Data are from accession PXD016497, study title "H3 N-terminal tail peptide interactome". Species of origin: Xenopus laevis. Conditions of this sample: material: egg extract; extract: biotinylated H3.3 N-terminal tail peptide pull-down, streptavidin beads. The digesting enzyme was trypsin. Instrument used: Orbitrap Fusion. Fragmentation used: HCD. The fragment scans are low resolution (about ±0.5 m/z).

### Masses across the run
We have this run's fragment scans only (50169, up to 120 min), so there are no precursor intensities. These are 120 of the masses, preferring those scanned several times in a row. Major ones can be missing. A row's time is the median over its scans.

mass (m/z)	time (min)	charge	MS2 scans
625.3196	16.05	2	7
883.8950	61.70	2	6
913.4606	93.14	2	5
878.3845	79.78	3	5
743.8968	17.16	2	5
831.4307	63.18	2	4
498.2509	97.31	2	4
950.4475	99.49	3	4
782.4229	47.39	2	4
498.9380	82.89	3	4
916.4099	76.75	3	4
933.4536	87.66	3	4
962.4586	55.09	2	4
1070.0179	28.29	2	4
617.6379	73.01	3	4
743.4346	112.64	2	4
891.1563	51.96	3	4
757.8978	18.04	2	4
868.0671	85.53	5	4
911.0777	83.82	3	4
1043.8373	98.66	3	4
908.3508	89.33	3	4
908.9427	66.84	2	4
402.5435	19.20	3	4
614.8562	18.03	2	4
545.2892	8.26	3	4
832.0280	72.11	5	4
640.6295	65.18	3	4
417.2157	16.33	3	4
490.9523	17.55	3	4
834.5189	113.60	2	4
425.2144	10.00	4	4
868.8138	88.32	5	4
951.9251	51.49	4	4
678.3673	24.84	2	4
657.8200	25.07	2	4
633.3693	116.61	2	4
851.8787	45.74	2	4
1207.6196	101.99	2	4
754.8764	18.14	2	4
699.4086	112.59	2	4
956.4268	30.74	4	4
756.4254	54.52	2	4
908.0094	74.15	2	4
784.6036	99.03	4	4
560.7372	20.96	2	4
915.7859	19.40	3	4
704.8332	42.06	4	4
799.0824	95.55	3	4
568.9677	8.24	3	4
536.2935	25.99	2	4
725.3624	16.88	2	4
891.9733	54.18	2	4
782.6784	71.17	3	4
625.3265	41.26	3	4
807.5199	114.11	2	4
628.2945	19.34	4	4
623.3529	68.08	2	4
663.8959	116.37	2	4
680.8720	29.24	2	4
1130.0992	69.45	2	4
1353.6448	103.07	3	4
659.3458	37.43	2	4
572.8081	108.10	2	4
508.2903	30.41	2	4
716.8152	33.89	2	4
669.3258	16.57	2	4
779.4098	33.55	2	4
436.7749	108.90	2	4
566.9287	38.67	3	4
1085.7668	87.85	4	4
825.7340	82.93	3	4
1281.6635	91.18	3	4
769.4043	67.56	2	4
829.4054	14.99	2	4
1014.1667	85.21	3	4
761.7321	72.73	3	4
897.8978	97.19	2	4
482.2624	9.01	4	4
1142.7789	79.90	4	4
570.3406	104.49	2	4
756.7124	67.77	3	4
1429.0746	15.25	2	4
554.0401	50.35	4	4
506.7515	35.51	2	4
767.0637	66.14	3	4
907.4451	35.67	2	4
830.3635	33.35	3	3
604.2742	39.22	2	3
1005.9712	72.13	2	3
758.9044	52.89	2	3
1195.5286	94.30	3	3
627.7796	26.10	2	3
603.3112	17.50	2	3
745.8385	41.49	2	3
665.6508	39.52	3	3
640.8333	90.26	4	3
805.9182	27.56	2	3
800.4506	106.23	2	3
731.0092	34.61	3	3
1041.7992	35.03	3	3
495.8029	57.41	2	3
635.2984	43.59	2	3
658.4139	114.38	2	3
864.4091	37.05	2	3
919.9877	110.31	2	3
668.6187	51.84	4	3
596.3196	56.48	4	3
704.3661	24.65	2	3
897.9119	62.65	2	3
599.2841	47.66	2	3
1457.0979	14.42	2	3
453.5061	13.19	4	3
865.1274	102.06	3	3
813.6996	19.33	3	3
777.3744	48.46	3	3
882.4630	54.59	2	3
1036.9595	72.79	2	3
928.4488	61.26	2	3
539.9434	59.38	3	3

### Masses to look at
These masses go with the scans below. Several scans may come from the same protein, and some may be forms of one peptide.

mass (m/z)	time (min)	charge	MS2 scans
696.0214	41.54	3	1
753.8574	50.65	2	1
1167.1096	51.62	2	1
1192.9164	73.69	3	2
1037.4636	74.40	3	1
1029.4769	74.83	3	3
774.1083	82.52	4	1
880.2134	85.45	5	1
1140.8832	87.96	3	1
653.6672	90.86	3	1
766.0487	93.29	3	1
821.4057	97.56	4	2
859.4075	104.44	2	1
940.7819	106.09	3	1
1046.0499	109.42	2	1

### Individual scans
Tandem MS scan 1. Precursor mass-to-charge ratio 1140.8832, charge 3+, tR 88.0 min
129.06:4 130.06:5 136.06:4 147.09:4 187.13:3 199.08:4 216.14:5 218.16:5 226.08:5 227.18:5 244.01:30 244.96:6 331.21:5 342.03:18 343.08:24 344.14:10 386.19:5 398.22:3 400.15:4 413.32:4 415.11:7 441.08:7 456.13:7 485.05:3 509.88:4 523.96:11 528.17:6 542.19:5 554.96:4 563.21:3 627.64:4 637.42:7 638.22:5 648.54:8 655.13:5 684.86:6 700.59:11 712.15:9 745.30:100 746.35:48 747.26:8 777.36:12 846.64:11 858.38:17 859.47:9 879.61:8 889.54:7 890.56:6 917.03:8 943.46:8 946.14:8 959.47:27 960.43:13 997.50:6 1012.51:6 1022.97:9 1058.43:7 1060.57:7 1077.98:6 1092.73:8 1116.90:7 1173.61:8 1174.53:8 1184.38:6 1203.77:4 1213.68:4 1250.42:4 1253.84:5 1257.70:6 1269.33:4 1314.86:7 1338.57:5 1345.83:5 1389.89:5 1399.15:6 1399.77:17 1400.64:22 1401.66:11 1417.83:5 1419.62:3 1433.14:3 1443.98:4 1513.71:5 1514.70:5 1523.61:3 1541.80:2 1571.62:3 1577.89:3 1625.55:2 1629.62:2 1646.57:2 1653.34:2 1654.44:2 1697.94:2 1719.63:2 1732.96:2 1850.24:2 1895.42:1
Marked peaks:
y1 147.09
y2 218.16
y3 331.21
y7 745.30
y8 858.38
y9 959.47
y10 1058.43
y11 1173.61
y13 1399.77
y13^2+ 700.59
y14 1513.71
b2 244.01
b3 343.08
b4 456.13
b14 1523.61
b24^2+ 1338.57
y1-18 129.06
y1-17 130.06
b2-18 226.08
b11-18 1184.38
b13-17 1419.62
a11 1174.53
imm Y 136.06
y7 iso1 746.35
y8 iso1 859.47
y9 iso1 960.43
y14 iso1 1514.70
Ranked matches:
1. GWVLGPNNNYSFSSQQQNPEDVTIPSTELAK [99%]
From: 26S proteasome non-ATPase regulatory subunit 8 (psmd8.S, A0A8J0TRB8)

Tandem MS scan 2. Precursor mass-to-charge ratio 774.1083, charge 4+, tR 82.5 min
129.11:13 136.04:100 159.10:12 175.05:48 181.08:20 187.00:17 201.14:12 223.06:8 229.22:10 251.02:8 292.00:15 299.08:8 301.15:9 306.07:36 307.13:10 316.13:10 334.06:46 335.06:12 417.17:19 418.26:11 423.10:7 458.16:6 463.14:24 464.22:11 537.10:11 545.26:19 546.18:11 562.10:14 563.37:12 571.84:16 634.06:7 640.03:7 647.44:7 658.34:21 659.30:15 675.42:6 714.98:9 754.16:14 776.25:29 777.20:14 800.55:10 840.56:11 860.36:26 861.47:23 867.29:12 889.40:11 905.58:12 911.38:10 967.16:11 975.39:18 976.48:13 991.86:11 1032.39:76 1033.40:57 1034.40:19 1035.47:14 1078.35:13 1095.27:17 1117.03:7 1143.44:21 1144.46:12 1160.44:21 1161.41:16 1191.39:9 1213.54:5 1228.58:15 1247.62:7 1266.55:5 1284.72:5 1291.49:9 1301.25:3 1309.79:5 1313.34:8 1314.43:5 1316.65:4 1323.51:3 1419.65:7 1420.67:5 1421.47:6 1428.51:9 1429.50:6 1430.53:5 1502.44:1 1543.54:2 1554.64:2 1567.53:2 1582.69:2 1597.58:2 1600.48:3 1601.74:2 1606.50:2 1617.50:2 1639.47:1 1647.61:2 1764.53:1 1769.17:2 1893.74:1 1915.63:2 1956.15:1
Marked peaks:
y1 175.05
y3 417.17
y4 545.26
y5 658.34
y7 860.36
y8 975.39
y9 1032.39
y10 1160.44
y11 1323.51
y17 1893.74
b2 334.06
b3 463.14
b4 562.10
b5 675.42
b9 1143.44
b12 1428.51
b12^2+ 714.98
b2-18 316.13
a2 306.07
y14-17^2+ or y14-18^2+ 776.25
imm Y 136.04
imm W 159.10
y8 iso1 976.48
y9 iso1 1033.40
b9 iso1 1144.46
y10 iso1 1161.41
b12 iso1 1429.50
Ranked matches:
1. FWEVISDEHGIDPTGSYQGDSDLQLER [99%]
From: a variant or close relative of Tubulin beta-4 chain (tubb4, P30883)

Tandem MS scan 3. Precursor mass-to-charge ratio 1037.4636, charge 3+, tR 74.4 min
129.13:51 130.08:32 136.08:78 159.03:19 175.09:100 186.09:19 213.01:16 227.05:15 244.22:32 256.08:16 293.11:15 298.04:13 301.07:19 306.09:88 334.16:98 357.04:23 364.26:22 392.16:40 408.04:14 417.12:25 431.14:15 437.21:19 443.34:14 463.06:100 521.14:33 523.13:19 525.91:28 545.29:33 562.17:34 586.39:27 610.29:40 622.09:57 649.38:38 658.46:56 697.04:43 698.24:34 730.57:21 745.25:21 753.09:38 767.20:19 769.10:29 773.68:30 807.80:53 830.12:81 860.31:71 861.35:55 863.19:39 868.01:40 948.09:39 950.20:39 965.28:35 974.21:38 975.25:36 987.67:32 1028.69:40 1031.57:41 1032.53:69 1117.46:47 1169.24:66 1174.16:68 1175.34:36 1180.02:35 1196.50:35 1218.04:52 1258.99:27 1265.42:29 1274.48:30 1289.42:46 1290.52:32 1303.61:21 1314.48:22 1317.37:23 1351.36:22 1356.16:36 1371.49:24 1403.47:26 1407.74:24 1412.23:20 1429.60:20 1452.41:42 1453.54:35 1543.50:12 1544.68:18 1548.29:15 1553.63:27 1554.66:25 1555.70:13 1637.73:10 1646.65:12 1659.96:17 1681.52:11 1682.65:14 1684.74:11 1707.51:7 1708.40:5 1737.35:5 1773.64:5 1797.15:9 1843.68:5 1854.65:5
Marked peaks:
y1 175.09
y3 417.12
y4 545.29
y5 658.46
y7 860.31
y9 1032.53
y12 1403.47
y15^2+ 830.12
y16 1773.64
y20^2+ 1117.46
b2 334.16
b3 463.06
b4 562.17
b12 1452.41
b15 1707.51
y11-18 1314.48
y14-17 1544.68
a2 306.09
y10 or b21^2+ 1169.24
precursor-18^3+ 1031.57
imm Y 136.08
imm W 159.03
b12 iso1 1453.54
b15 iso1 1708.40
Ranked matches:
1. FWEVISDEHGIDPTGAYHGDSDLQLER + an aluminium ion in place of three protons (+23.958 Da) (site open) [90%]
From: Tubulin beta-4 chain (tubb4, P30883)

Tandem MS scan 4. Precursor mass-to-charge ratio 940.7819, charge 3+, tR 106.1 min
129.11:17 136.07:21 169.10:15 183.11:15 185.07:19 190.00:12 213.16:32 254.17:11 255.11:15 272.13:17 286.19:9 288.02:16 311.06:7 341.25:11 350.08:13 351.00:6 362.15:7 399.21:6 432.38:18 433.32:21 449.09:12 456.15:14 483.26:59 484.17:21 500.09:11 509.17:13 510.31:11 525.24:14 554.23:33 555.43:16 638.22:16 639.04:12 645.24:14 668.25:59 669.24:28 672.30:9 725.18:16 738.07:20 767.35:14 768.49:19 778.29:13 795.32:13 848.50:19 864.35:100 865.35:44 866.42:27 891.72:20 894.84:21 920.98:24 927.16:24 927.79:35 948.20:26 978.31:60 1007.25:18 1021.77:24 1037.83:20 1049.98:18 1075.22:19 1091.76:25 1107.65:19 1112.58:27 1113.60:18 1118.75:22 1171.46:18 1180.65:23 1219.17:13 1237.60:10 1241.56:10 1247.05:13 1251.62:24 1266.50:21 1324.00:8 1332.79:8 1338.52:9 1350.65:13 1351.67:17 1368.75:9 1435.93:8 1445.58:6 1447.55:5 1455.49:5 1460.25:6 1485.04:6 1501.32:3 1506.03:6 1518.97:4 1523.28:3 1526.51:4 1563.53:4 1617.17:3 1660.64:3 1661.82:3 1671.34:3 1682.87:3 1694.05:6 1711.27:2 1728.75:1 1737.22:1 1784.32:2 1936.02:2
Marked peaks: no assignments
Ranked matches: not identified

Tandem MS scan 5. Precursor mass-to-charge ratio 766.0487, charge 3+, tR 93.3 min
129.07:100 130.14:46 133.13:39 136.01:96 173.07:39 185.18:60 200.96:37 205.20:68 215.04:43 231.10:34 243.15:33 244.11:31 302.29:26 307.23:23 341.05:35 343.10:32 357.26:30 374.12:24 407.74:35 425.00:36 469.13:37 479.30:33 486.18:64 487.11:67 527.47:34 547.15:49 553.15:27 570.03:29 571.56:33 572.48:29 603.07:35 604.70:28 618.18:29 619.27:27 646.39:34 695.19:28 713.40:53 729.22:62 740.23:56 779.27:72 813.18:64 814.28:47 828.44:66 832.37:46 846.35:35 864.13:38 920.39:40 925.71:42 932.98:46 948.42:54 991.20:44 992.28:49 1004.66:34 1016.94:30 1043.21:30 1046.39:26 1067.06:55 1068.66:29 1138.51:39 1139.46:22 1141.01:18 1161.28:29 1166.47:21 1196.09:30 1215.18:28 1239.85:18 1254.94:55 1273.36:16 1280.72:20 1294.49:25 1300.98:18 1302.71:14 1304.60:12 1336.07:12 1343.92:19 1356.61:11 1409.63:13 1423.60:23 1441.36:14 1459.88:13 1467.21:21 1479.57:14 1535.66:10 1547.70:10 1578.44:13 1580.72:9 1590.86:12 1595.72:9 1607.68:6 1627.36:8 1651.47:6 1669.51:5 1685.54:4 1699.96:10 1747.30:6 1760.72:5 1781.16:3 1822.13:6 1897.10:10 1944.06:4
Marked peaks:
y4 486.18
y6 729.22
y7 828.44
y8 991.20
y9 1138.51
y9^2+ 570.03
y11 1294.49
y12 1423.60
y16^2+ 948.42
y18^2+ 1046.39
b2 205.20
b6 646.39
y1-18 129.07
b15-18^2+ 832.37
a6 618.18
imm Y 136.01
y9 iso1 1139.46
Ranked matches:
1. GFVPNMQVEGVFYVNEPLEK [99%]
From: RNA-splicing ligase RtcB homolog (rtcb.S, A0A1L8GQR4)

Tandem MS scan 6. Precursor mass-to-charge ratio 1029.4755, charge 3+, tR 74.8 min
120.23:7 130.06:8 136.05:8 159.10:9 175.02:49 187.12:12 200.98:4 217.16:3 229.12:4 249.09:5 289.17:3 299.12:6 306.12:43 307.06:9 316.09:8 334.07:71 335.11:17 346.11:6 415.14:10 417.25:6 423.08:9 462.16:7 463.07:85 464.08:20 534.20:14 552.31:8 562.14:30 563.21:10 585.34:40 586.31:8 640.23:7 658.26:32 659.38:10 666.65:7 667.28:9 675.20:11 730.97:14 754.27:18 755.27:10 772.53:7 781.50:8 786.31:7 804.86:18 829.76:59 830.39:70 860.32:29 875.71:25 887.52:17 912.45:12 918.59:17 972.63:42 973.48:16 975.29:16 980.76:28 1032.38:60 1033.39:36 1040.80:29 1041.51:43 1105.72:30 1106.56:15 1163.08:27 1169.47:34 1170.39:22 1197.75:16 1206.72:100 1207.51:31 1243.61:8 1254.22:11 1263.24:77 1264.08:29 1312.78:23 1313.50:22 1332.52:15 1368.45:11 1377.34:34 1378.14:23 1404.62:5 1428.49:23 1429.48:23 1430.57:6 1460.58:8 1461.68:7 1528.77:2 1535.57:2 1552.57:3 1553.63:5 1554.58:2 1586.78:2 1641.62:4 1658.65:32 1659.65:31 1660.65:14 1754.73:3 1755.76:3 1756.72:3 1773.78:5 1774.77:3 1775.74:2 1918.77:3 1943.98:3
Relative to scan 3, the neutral mass is about 23.96 Da lighter. Shared peaks include that scan's b4, y1, y3, y5, y7, y9, y15^2+ and y16. Moved by the same mass, divided by the ion's charge: that scan's b12 to 1428.49, y20^2+ to 1105.72.
Marked peaks:
y1 175.02
y3 417.25
y5 658.26
y7 860.32
y8 975.29
y9 1032.38
y10 1169.47
y10^2+ 585.34
y11 1332.52
y11^2+ 666.65
y13 1460.58
y13^2+ 730.97
y14^2+ 781.50
y15 1658.65
y15^2+ 830.39
y16 1773.78
y16^2+ 887.52
y18 1943.98
y18^2+ 972.63
y19^2+ 1040.80
y20^2+ 1105.72
y21^2+ 1163.08
y22^2+ 1206.72
y23^2+ 1263.24
y24^2+ 1312.78
y25^2+ 1377.34
y25^3+ 918.59
b2 334.07
b3 463.07
b4 562.14
b5 675.20
b11 1313.50
b12 1428.49
b16 1754.73
y5-18 640.23
y15-17 1641.62
b2-18 316.09
b13-18^2+ 754.27
a2 306.12
a4 534.20
b14-18^2+ or y22^3+ 804.86
imm Y 136.05
imm W 159.10
b3 iso1 464.08
b4 iso1 563.21
y5 iso1 659.38
y9 iso1 1033.39
y10 iso1 1170.39
b12 iso1 1429.48
y13 iso1 1461.68
y15 iso1 1659.65
b16 iso1 1755.76
y16 iso1 1774.77
Ranked matches:
1. FWEVISDEHGIDPTGAYHGDSDLQLER [99%]
From: Tubulin beta-4 chain (tubb4, P30883)

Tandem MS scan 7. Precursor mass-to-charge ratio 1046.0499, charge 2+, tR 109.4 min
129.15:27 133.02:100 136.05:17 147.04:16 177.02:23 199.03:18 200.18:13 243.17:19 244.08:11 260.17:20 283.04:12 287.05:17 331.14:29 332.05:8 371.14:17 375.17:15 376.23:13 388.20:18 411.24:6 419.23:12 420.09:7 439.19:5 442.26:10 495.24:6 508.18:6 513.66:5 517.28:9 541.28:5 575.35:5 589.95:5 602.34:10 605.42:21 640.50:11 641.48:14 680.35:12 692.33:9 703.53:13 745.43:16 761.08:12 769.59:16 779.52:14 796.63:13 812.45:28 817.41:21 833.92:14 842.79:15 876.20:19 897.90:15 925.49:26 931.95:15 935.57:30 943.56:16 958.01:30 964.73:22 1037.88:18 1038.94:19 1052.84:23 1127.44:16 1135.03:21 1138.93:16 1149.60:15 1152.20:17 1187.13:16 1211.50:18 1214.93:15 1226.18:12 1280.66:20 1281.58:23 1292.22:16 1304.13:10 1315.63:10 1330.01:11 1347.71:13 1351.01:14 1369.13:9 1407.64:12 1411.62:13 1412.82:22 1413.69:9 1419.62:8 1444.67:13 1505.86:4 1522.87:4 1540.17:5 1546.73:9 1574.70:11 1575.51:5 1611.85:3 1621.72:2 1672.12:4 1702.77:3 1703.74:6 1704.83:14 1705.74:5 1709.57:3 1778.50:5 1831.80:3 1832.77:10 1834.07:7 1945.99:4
Marked peaks:
y1 147.04
y2 260.17
y3 388.20
y4 517.28
y5 680.35
y13^2+ 761.08
b4 371.14
b5 442.26
b12^2+ 605.42
b13 1280.66
b14 1411.62
b15 1574.70
b16 1703.74
b17 1831.80
y1-18 129.15
y2-17 243.17
y8-18 935.57
y15-18 1702.77
a2 199.03
imm Y 136.05
b15 iso1 1575.51
Ranked matches:
1. (+42.01)-ALSGAEGLRQLAAMYEQLK [99%]
From: 26S proteasome non-ATPase regulatory subunit 8 (psmd8.S, A0A8J0TRB8)

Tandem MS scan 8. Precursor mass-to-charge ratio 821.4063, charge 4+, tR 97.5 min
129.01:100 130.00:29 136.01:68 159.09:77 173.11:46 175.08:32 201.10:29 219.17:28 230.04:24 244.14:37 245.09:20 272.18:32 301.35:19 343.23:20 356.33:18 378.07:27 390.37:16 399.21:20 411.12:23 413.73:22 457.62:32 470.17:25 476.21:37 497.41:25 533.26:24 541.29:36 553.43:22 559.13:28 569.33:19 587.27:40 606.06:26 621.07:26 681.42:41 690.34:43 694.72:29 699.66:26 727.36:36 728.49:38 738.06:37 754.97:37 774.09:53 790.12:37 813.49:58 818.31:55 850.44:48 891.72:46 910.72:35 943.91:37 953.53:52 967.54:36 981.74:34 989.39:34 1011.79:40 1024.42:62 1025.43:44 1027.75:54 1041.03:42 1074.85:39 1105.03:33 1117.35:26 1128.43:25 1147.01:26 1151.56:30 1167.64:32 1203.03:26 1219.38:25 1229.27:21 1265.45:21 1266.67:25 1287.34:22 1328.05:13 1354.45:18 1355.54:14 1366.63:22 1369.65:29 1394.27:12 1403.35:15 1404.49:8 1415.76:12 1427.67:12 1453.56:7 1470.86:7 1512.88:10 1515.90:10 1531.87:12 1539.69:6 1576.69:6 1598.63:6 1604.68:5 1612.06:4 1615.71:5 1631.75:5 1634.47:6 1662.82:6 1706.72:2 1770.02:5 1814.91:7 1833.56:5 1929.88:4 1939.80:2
Marked peaks: no assignments
Ranked matches: none found

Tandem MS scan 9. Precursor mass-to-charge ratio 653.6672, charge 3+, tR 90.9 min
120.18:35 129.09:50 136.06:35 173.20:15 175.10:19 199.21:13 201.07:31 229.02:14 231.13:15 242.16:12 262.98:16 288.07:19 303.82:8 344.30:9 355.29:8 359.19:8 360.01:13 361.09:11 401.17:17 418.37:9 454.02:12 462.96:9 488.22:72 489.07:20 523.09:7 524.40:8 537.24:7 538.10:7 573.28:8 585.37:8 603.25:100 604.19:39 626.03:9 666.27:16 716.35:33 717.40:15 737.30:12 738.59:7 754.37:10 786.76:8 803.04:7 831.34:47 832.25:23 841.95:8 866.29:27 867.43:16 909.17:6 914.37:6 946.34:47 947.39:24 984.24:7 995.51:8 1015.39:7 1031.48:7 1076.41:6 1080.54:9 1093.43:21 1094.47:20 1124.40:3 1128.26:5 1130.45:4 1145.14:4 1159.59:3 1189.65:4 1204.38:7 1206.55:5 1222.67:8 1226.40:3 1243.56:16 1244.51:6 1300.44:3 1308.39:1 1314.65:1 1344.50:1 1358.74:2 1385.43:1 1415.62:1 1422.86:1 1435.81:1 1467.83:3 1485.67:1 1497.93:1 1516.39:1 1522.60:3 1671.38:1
Marked peaks:
y1 175.10
y2 288.07
y3 401.17
y3^2+ 201.07
y4 488.22
y5 603.25
y6 716.35
y7 831.34
y8 946.34
y9 1093.43
b2 242.16
b6 666.27
b7 737.30
b8 866.29
b11 1243.56
y9-17 1076.41
y9-18^2+ 538.10
y16-18^2+ 914.37
b11-17 1226.40
imm F 120.18
imm Y 136.06
y4 iso1 489.07
y5 iso1 604.19
y6 iso1 717.40
y7 iso1 832.25
b8 iso1 867.43
y8 iso1 947.39
b11 iso1 1244.51
Ranked matches:
1. LKGFGYAEFDDLDSLLR [99%]
From: Eukaryotic translation initiation factor 4B (eif4b.S, A0A8J0ULY7)

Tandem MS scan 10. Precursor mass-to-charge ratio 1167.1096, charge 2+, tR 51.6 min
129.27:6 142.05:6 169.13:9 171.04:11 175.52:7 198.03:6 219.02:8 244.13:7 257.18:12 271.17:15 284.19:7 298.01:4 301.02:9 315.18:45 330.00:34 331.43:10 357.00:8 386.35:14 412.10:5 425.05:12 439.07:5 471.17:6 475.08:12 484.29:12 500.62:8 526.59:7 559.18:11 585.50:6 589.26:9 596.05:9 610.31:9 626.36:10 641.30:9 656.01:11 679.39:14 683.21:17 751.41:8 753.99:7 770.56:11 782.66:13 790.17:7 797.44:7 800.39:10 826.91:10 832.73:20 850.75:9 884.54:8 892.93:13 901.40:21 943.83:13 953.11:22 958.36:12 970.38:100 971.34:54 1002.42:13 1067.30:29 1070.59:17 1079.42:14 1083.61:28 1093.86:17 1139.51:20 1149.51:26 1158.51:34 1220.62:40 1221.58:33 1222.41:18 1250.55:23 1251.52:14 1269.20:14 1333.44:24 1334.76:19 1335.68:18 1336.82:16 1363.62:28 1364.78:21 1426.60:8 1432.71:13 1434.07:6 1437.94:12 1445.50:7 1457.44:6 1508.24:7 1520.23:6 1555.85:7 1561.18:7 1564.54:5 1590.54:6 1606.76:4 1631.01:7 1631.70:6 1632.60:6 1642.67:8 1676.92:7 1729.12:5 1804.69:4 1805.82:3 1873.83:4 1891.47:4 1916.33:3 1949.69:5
Marked peaks:
y3 315.18
y4 386.35
y11 970.38
y12 1083.61
y13 1220.62
y15 1432.71
y17 1631.70
y21^2+ 1002.42
y22^2+ 1067.30
b3 330.00
b9 901.40
b12 1250.55
b13 1363.62
y3-17 298.01
y7-17 641.30
y20-17 1873.83
b4-18 425.05
precursor-18^2+ 1158.51
y11 iso1 971.34
y13 iso1 1221.58
b12 iso1 1251.52
b13 iso1 1364.78
y17 iso1 1632.60
Ranked matches:
1. AEEISTAQAVIHLPGSASANAPAK [99%]
From: Ubiquitin carboxyl-terminal hydrolase 10-A (usp10-a, Q2NL57)

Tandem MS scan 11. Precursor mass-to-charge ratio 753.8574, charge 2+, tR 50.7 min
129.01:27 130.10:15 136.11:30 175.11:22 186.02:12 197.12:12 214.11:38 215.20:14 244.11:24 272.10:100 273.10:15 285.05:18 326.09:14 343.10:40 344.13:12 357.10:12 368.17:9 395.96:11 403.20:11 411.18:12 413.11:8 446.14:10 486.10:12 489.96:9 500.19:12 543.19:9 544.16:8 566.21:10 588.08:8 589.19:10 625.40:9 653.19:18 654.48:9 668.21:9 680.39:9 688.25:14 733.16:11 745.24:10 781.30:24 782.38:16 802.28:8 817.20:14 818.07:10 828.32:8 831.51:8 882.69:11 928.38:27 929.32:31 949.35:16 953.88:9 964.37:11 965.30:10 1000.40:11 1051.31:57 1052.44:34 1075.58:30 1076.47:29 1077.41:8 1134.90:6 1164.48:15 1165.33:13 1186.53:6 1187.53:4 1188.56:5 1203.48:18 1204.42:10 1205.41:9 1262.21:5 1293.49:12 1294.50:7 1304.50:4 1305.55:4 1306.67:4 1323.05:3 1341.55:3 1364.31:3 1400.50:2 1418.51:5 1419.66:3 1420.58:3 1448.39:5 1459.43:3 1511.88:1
Marked peaks:
y1 175.11
y2 272.10
y5 589.19
y6 688.25
y7 817.20
y8 964.37
y9 1051.31
y10 1164.48
y11 1293.49
b2 214.11
b3 343.10
b5 543.19
b2-17 197.12
b3-17 326.09
b7-17 802.28
a2 186.02
a12 1304.50
y9 iso1 1052.44
y10 iso1 1165.33
y11 iso1 1294.50
Ranked matches:
1. VNEISFEVDSDPR [99%]
From: Multifunctional protein CAD (cad.L, A0A8J1KQN7)

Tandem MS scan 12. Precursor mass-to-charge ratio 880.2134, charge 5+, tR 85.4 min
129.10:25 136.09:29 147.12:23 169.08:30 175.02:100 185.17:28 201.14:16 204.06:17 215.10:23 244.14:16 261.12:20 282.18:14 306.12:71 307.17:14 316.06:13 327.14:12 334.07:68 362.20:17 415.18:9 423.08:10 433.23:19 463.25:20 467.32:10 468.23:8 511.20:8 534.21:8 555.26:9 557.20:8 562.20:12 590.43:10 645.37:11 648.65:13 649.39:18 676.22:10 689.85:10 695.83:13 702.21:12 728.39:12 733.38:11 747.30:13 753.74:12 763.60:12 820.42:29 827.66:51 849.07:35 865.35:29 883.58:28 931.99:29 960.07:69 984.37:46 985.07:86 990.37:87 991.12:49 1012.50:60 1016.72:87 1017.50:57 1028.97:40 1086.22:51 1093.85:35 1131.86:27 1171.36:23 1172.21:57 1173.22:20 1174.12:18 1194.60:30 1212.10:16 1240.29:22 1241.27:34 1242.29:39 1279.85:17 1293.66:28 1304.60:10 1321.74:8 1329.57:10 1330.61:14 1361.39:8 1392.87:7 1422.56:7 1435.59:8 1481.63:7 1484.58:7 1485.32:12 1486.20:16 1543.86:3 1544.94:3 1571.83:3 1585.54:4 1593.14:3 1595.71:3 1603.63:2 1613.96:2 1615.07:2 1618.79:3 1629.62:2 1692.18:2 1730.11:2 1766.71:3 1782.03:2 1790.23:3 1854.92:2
Marked peaks:
y1 147.12
y2 204.06
y3 261.12
y4 362.20
y5 433.23
y7 676.22
y13 1484.58
y14 1613.96
y17^2+ 985.07
y19^2+ 1086.22
y21^2+ 1172.21
y22^3+ 827.66
y27^2+ 1485.32
y28^3+ 1028.97
b2 334.07
b3 463.25
b13^2+ 763.60
b25^2+ 1392.87
y1-18 129.10
y3-17 244.14
y5-18 415.18
y14-18 1595.71
y30-18^2+ 1618.79
b2-18 316.06
a2 306.12
a4 534.21
y6 or b4 562.20
imm Y 136.09
y14 iso1 1615.07
Ranked matches:
1. FWEVISDEHGIDPTGAYHGDSDLQ(+0.98)LERINVYYNEATGGK [40%]
2. FWEVISDEHGIDPTGAYHGDSDLQLERIN(+0.98)VYYNEATGGK [30%]
3. FWEVISDEHGIDPTGAYHGDSDLQLERINVYYNEATGGK picked at isotope +1 [10%]
From: Tubulin beta-4 chain (tubb4, P30883), if the peptide is right

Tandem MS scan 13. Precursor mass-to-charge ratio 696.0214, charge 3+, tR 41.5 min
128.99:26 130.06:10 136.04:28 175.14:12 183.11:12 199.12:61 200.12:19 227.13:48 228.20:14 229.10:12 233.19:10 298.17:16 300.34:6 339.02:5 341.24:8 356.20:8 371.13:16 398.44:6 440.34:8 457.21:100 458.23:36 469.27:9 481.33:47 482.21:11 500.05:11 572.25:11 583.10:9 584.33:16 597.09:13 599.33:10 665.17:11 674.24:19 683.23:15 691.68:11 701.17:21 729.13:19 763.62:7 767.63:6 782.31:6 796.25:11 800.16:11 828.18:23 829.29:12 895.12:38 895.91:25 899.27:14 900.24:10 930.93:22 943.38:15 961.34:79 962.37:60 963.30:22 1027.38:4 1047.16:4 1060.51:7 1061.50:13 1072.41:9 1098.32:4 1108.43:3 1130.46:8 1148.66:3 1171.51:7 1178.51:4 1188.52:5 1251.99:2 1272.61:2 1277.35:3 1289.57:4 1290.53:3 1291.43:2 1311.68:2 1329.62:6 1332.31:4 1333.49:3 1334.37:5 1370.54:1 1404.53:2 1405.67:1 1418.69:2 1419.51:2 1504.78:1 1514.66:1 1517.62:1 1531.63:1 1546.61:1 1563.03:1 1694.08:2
Marked peaks:
y1 175.14
y4 457.21
y5 572.25
y8 961.34
y8^2+ 481.33
y9 1060.51
y10 1188.52
y11 1289.57
y12 1418.69
y13^2+ 767.63
y16^2+ 895.12
y16^3+ 597.09
y17^2+ 930.93
b2 227.13
b3 298.17
b14 1514.66
y6-18 683.23
y8-18 943.38
y10-17 1171.51
b11-17 1108.43
a2 199.12
imm Y 136.04
y4 iso1 458.23
y8 iso1 962.37
y11 iso1 1290.53
y12 iso1 1419.51
Ranked matches:
1. LIAPGTDETQVPYEDPGKR [99%]
From: Multifunctional protein CAD (cad.L, A0A8J1KQN7)

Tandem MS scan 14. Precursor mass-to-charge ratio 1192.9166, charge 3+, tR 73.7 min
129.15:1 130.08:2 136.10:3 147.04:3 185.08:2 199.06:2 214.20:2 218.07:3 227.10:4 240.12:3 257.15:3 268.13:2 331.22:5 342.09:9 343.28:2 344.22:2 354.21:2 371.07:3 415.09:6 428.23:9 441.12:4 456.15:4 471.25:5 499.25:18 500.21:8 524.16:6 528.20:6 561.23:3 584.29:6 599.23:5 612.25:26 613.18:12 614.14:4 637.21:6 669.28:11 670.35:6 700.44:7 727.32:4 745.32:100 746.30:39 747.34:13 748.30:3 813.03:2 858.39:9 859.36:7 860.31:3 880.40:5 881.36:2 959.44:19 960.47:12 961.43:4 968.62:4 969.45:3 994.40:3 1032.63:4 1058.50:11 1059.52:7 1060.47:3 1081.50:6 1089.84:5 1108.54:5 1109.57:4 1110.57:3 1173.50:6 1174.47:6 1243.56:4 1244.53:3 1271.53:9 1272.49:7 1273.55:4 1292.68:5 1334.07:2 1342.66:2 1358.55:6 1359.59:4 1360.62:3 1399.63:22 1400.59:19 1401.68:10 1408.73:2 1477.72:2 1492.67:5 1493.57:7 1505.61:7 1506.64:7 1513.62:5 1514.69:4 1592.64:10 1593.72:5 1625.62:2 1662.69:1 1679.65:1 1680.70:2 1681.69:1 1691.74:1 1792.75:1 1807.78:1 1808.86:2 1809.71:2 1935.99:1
Compared with scan 1, this peptide measures about 156.10 Da heavier. Recurring here: scan 1's y7, y8, y9, y10, y11, y13, y13^2+ and y14. Moved by the same mass: that scan's b3 to 499.25 (b4 here), b4 to 612.25 (b5 here), b14 to 1679.65 (b15 here).
Marked peaks:
y1 147.04
y2 218.07
y3 331.22
y5 561.23
y7 745.32
y8 858.39
y9 959.44
y10 1058.50
y11 1173.50
y13 1399.63
y13^2+ 700.44
y14 1513.62
b4 499.25
b5 612.25
b6 669.28
b8 880.40
b9 994.40
b10 1108.54
b11 1271.53
b12 1358.55
b13 1505.61
b14 1592.64
b15 1679.65
b16 1807.78
b18^2+ 1032.63
y7-18 727.32
a5 584.29
a11 1243.56
imm Y 136.10
b4 iso1 500.21
b5 iso1 613.18
b6 iso1 670.35
y7 iso1 746.30
b8 iso1 881.36
y9 iso1 960.47
y10 iso1 1059.52
b10 iso1 1109.57
b11 iso1 1272.49
b12 iso1 1359.59
y13 iso1 1400.59
b13 iso1 1506.64
y14 iso1 1514.69
b14 iso1 1593.72
Ranked matches:
1. RGWVLGPNNNYSFSSQQQNPEDVTIPSTELAK [99%]
From: 26S proteasome non-ATPase regulatory subunit 8 (psmd8.S, A0A8J0TRB8)

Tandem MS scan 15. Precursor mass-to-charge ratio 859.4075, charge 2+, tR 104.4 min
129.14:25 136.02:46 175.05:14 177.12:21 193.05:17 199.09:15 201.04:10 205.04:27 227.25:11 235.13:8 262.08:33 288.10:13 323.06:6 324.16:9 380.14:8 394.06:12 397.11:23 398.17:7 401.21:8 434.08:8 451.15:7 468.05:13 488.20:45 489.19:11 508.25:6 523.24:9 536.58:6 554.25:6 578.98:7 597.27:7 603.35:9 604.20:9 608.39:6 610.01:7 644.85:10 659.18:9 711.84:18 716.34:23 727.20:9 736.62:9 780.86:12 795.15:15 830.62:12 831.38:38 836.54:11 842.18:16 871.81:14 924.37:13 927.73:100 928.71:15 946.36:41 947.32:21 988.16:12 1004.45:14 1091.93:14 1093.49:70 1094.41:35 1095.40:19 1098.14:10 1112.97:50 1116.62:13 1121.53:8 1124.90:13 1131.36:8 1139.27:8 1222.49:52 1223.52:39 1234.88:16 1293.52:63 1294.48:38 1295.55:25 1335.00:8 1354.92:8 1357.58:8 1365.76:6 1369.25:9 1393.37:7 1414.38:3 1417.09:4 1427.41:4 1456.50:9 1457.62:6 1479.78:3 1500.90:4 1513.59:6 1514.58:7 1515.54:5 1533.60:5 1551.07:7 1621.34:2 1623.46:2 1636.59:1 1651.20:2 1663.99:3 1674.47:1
Against scan 9, this peptide measures about 241.18 Da lighter. Shared peaks include that scan's y2, y3, y4, y5, y6, y7, y8 and y9.
Marked peaks:
y1 175.05
y2 288.10
y3 401.21
y4 488.20
y5 603.35
y6 716.34
y7 831.38
y8 946.36
y9 1093.49
y10 1222.49
y11 1293.52
y12 1456.50
y13 1513.59
b2 205.04
b3 262.08
a2 177.12
a4 397.11
a5 468.05
a6 597.27
imm Y 136.02
y4 iso1 489.19
y8 iso1 947.32
y9 iso1 1094.41
y10 iso1 1223.52
y11 iso1 1294.48
y12 iso1 1457.62
Ranked matches:
1. GFGYAEFDDLDSLLR [99%]
From: Eukaryotic translation initiation factor 4B (eif4b.S, A0A8J0ULY7)

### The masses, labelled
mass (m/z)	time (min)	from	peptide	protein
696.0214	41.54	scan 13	LIAPGTDETQVPYEDPGKR	cad.L
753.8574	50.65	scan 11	VNEISFEVDSDPR	cad.L
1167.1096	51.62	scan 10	AEEISTAQAVIHLPGSASANAPAK	usp10-a
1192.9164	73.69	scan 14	RGWVLGPNNNYSFSSQQQNPEDVTIPSTELAK	psmd8.S
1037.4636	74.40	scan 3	FWEVISDEHGIDPTGAYHGDSDLQLER with an aluminium ion in place of three protons (+23.958 Da); the site is not settled	tubb4
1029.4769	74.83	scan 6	FWEVISDEHGIDPTGAYHGDSDLQLER	tubb4
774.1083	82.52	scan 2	FWEVISDEHGIDPTGSYQGDSDLQLER	a variant or close relative of tubb4
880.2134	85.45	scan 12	FWEVISDEHGIDPTGAYHGDSDLQ(+0.98)LERINVYYNEATGGK (only a guess)	tubb4, if the peptide is right
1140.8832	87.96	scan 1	GWVLGPNNNYSFSSQQQNPEDVTIPSTELAK	psmd8.S
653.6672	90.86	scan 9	LKGFGYAEFDDLDSLLR	eif4b.S
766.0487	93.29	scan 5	GFVPNMQVEGVFYVNEPLEK	rtcb.S
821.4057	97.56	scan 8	no label	-
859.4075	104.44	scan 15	GFGYAEFDDLDSLLR	eif4b.S
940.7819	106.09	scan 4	no label	-
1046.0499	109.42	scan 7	(+42.01)-ALSGAEGLRQLAAMYEQLK	psmd8.S

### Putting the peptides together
- Scans 1, 7 and 14: 3 peptides of 26S proteasome non-ATPase regulatory subunit 8 (psmd8.S, A0A8J0TRB8). These scans cover residues 41-59 and 266-297 of its 310 residues.
- Scans 2, 3 and 6: 2 peptides of Tubulin beta-4 chain (tubb4, P30883) or of its close relatives. Scan 12 may belong here too.
- Scans 9 and 15: 2 peptides of Eukaryotic translation initiation factor 4B (eif4b.S, A0A8J0ULY7). These scans cover residues 146-162 of its 615 residues.
- Scans 11 and 13: 2 peptides of Multifunctional protein CAD (cad.L, A0A8J1KQN7). These scans cover residues 141-159 and 2211-2223 of its 2248 residues.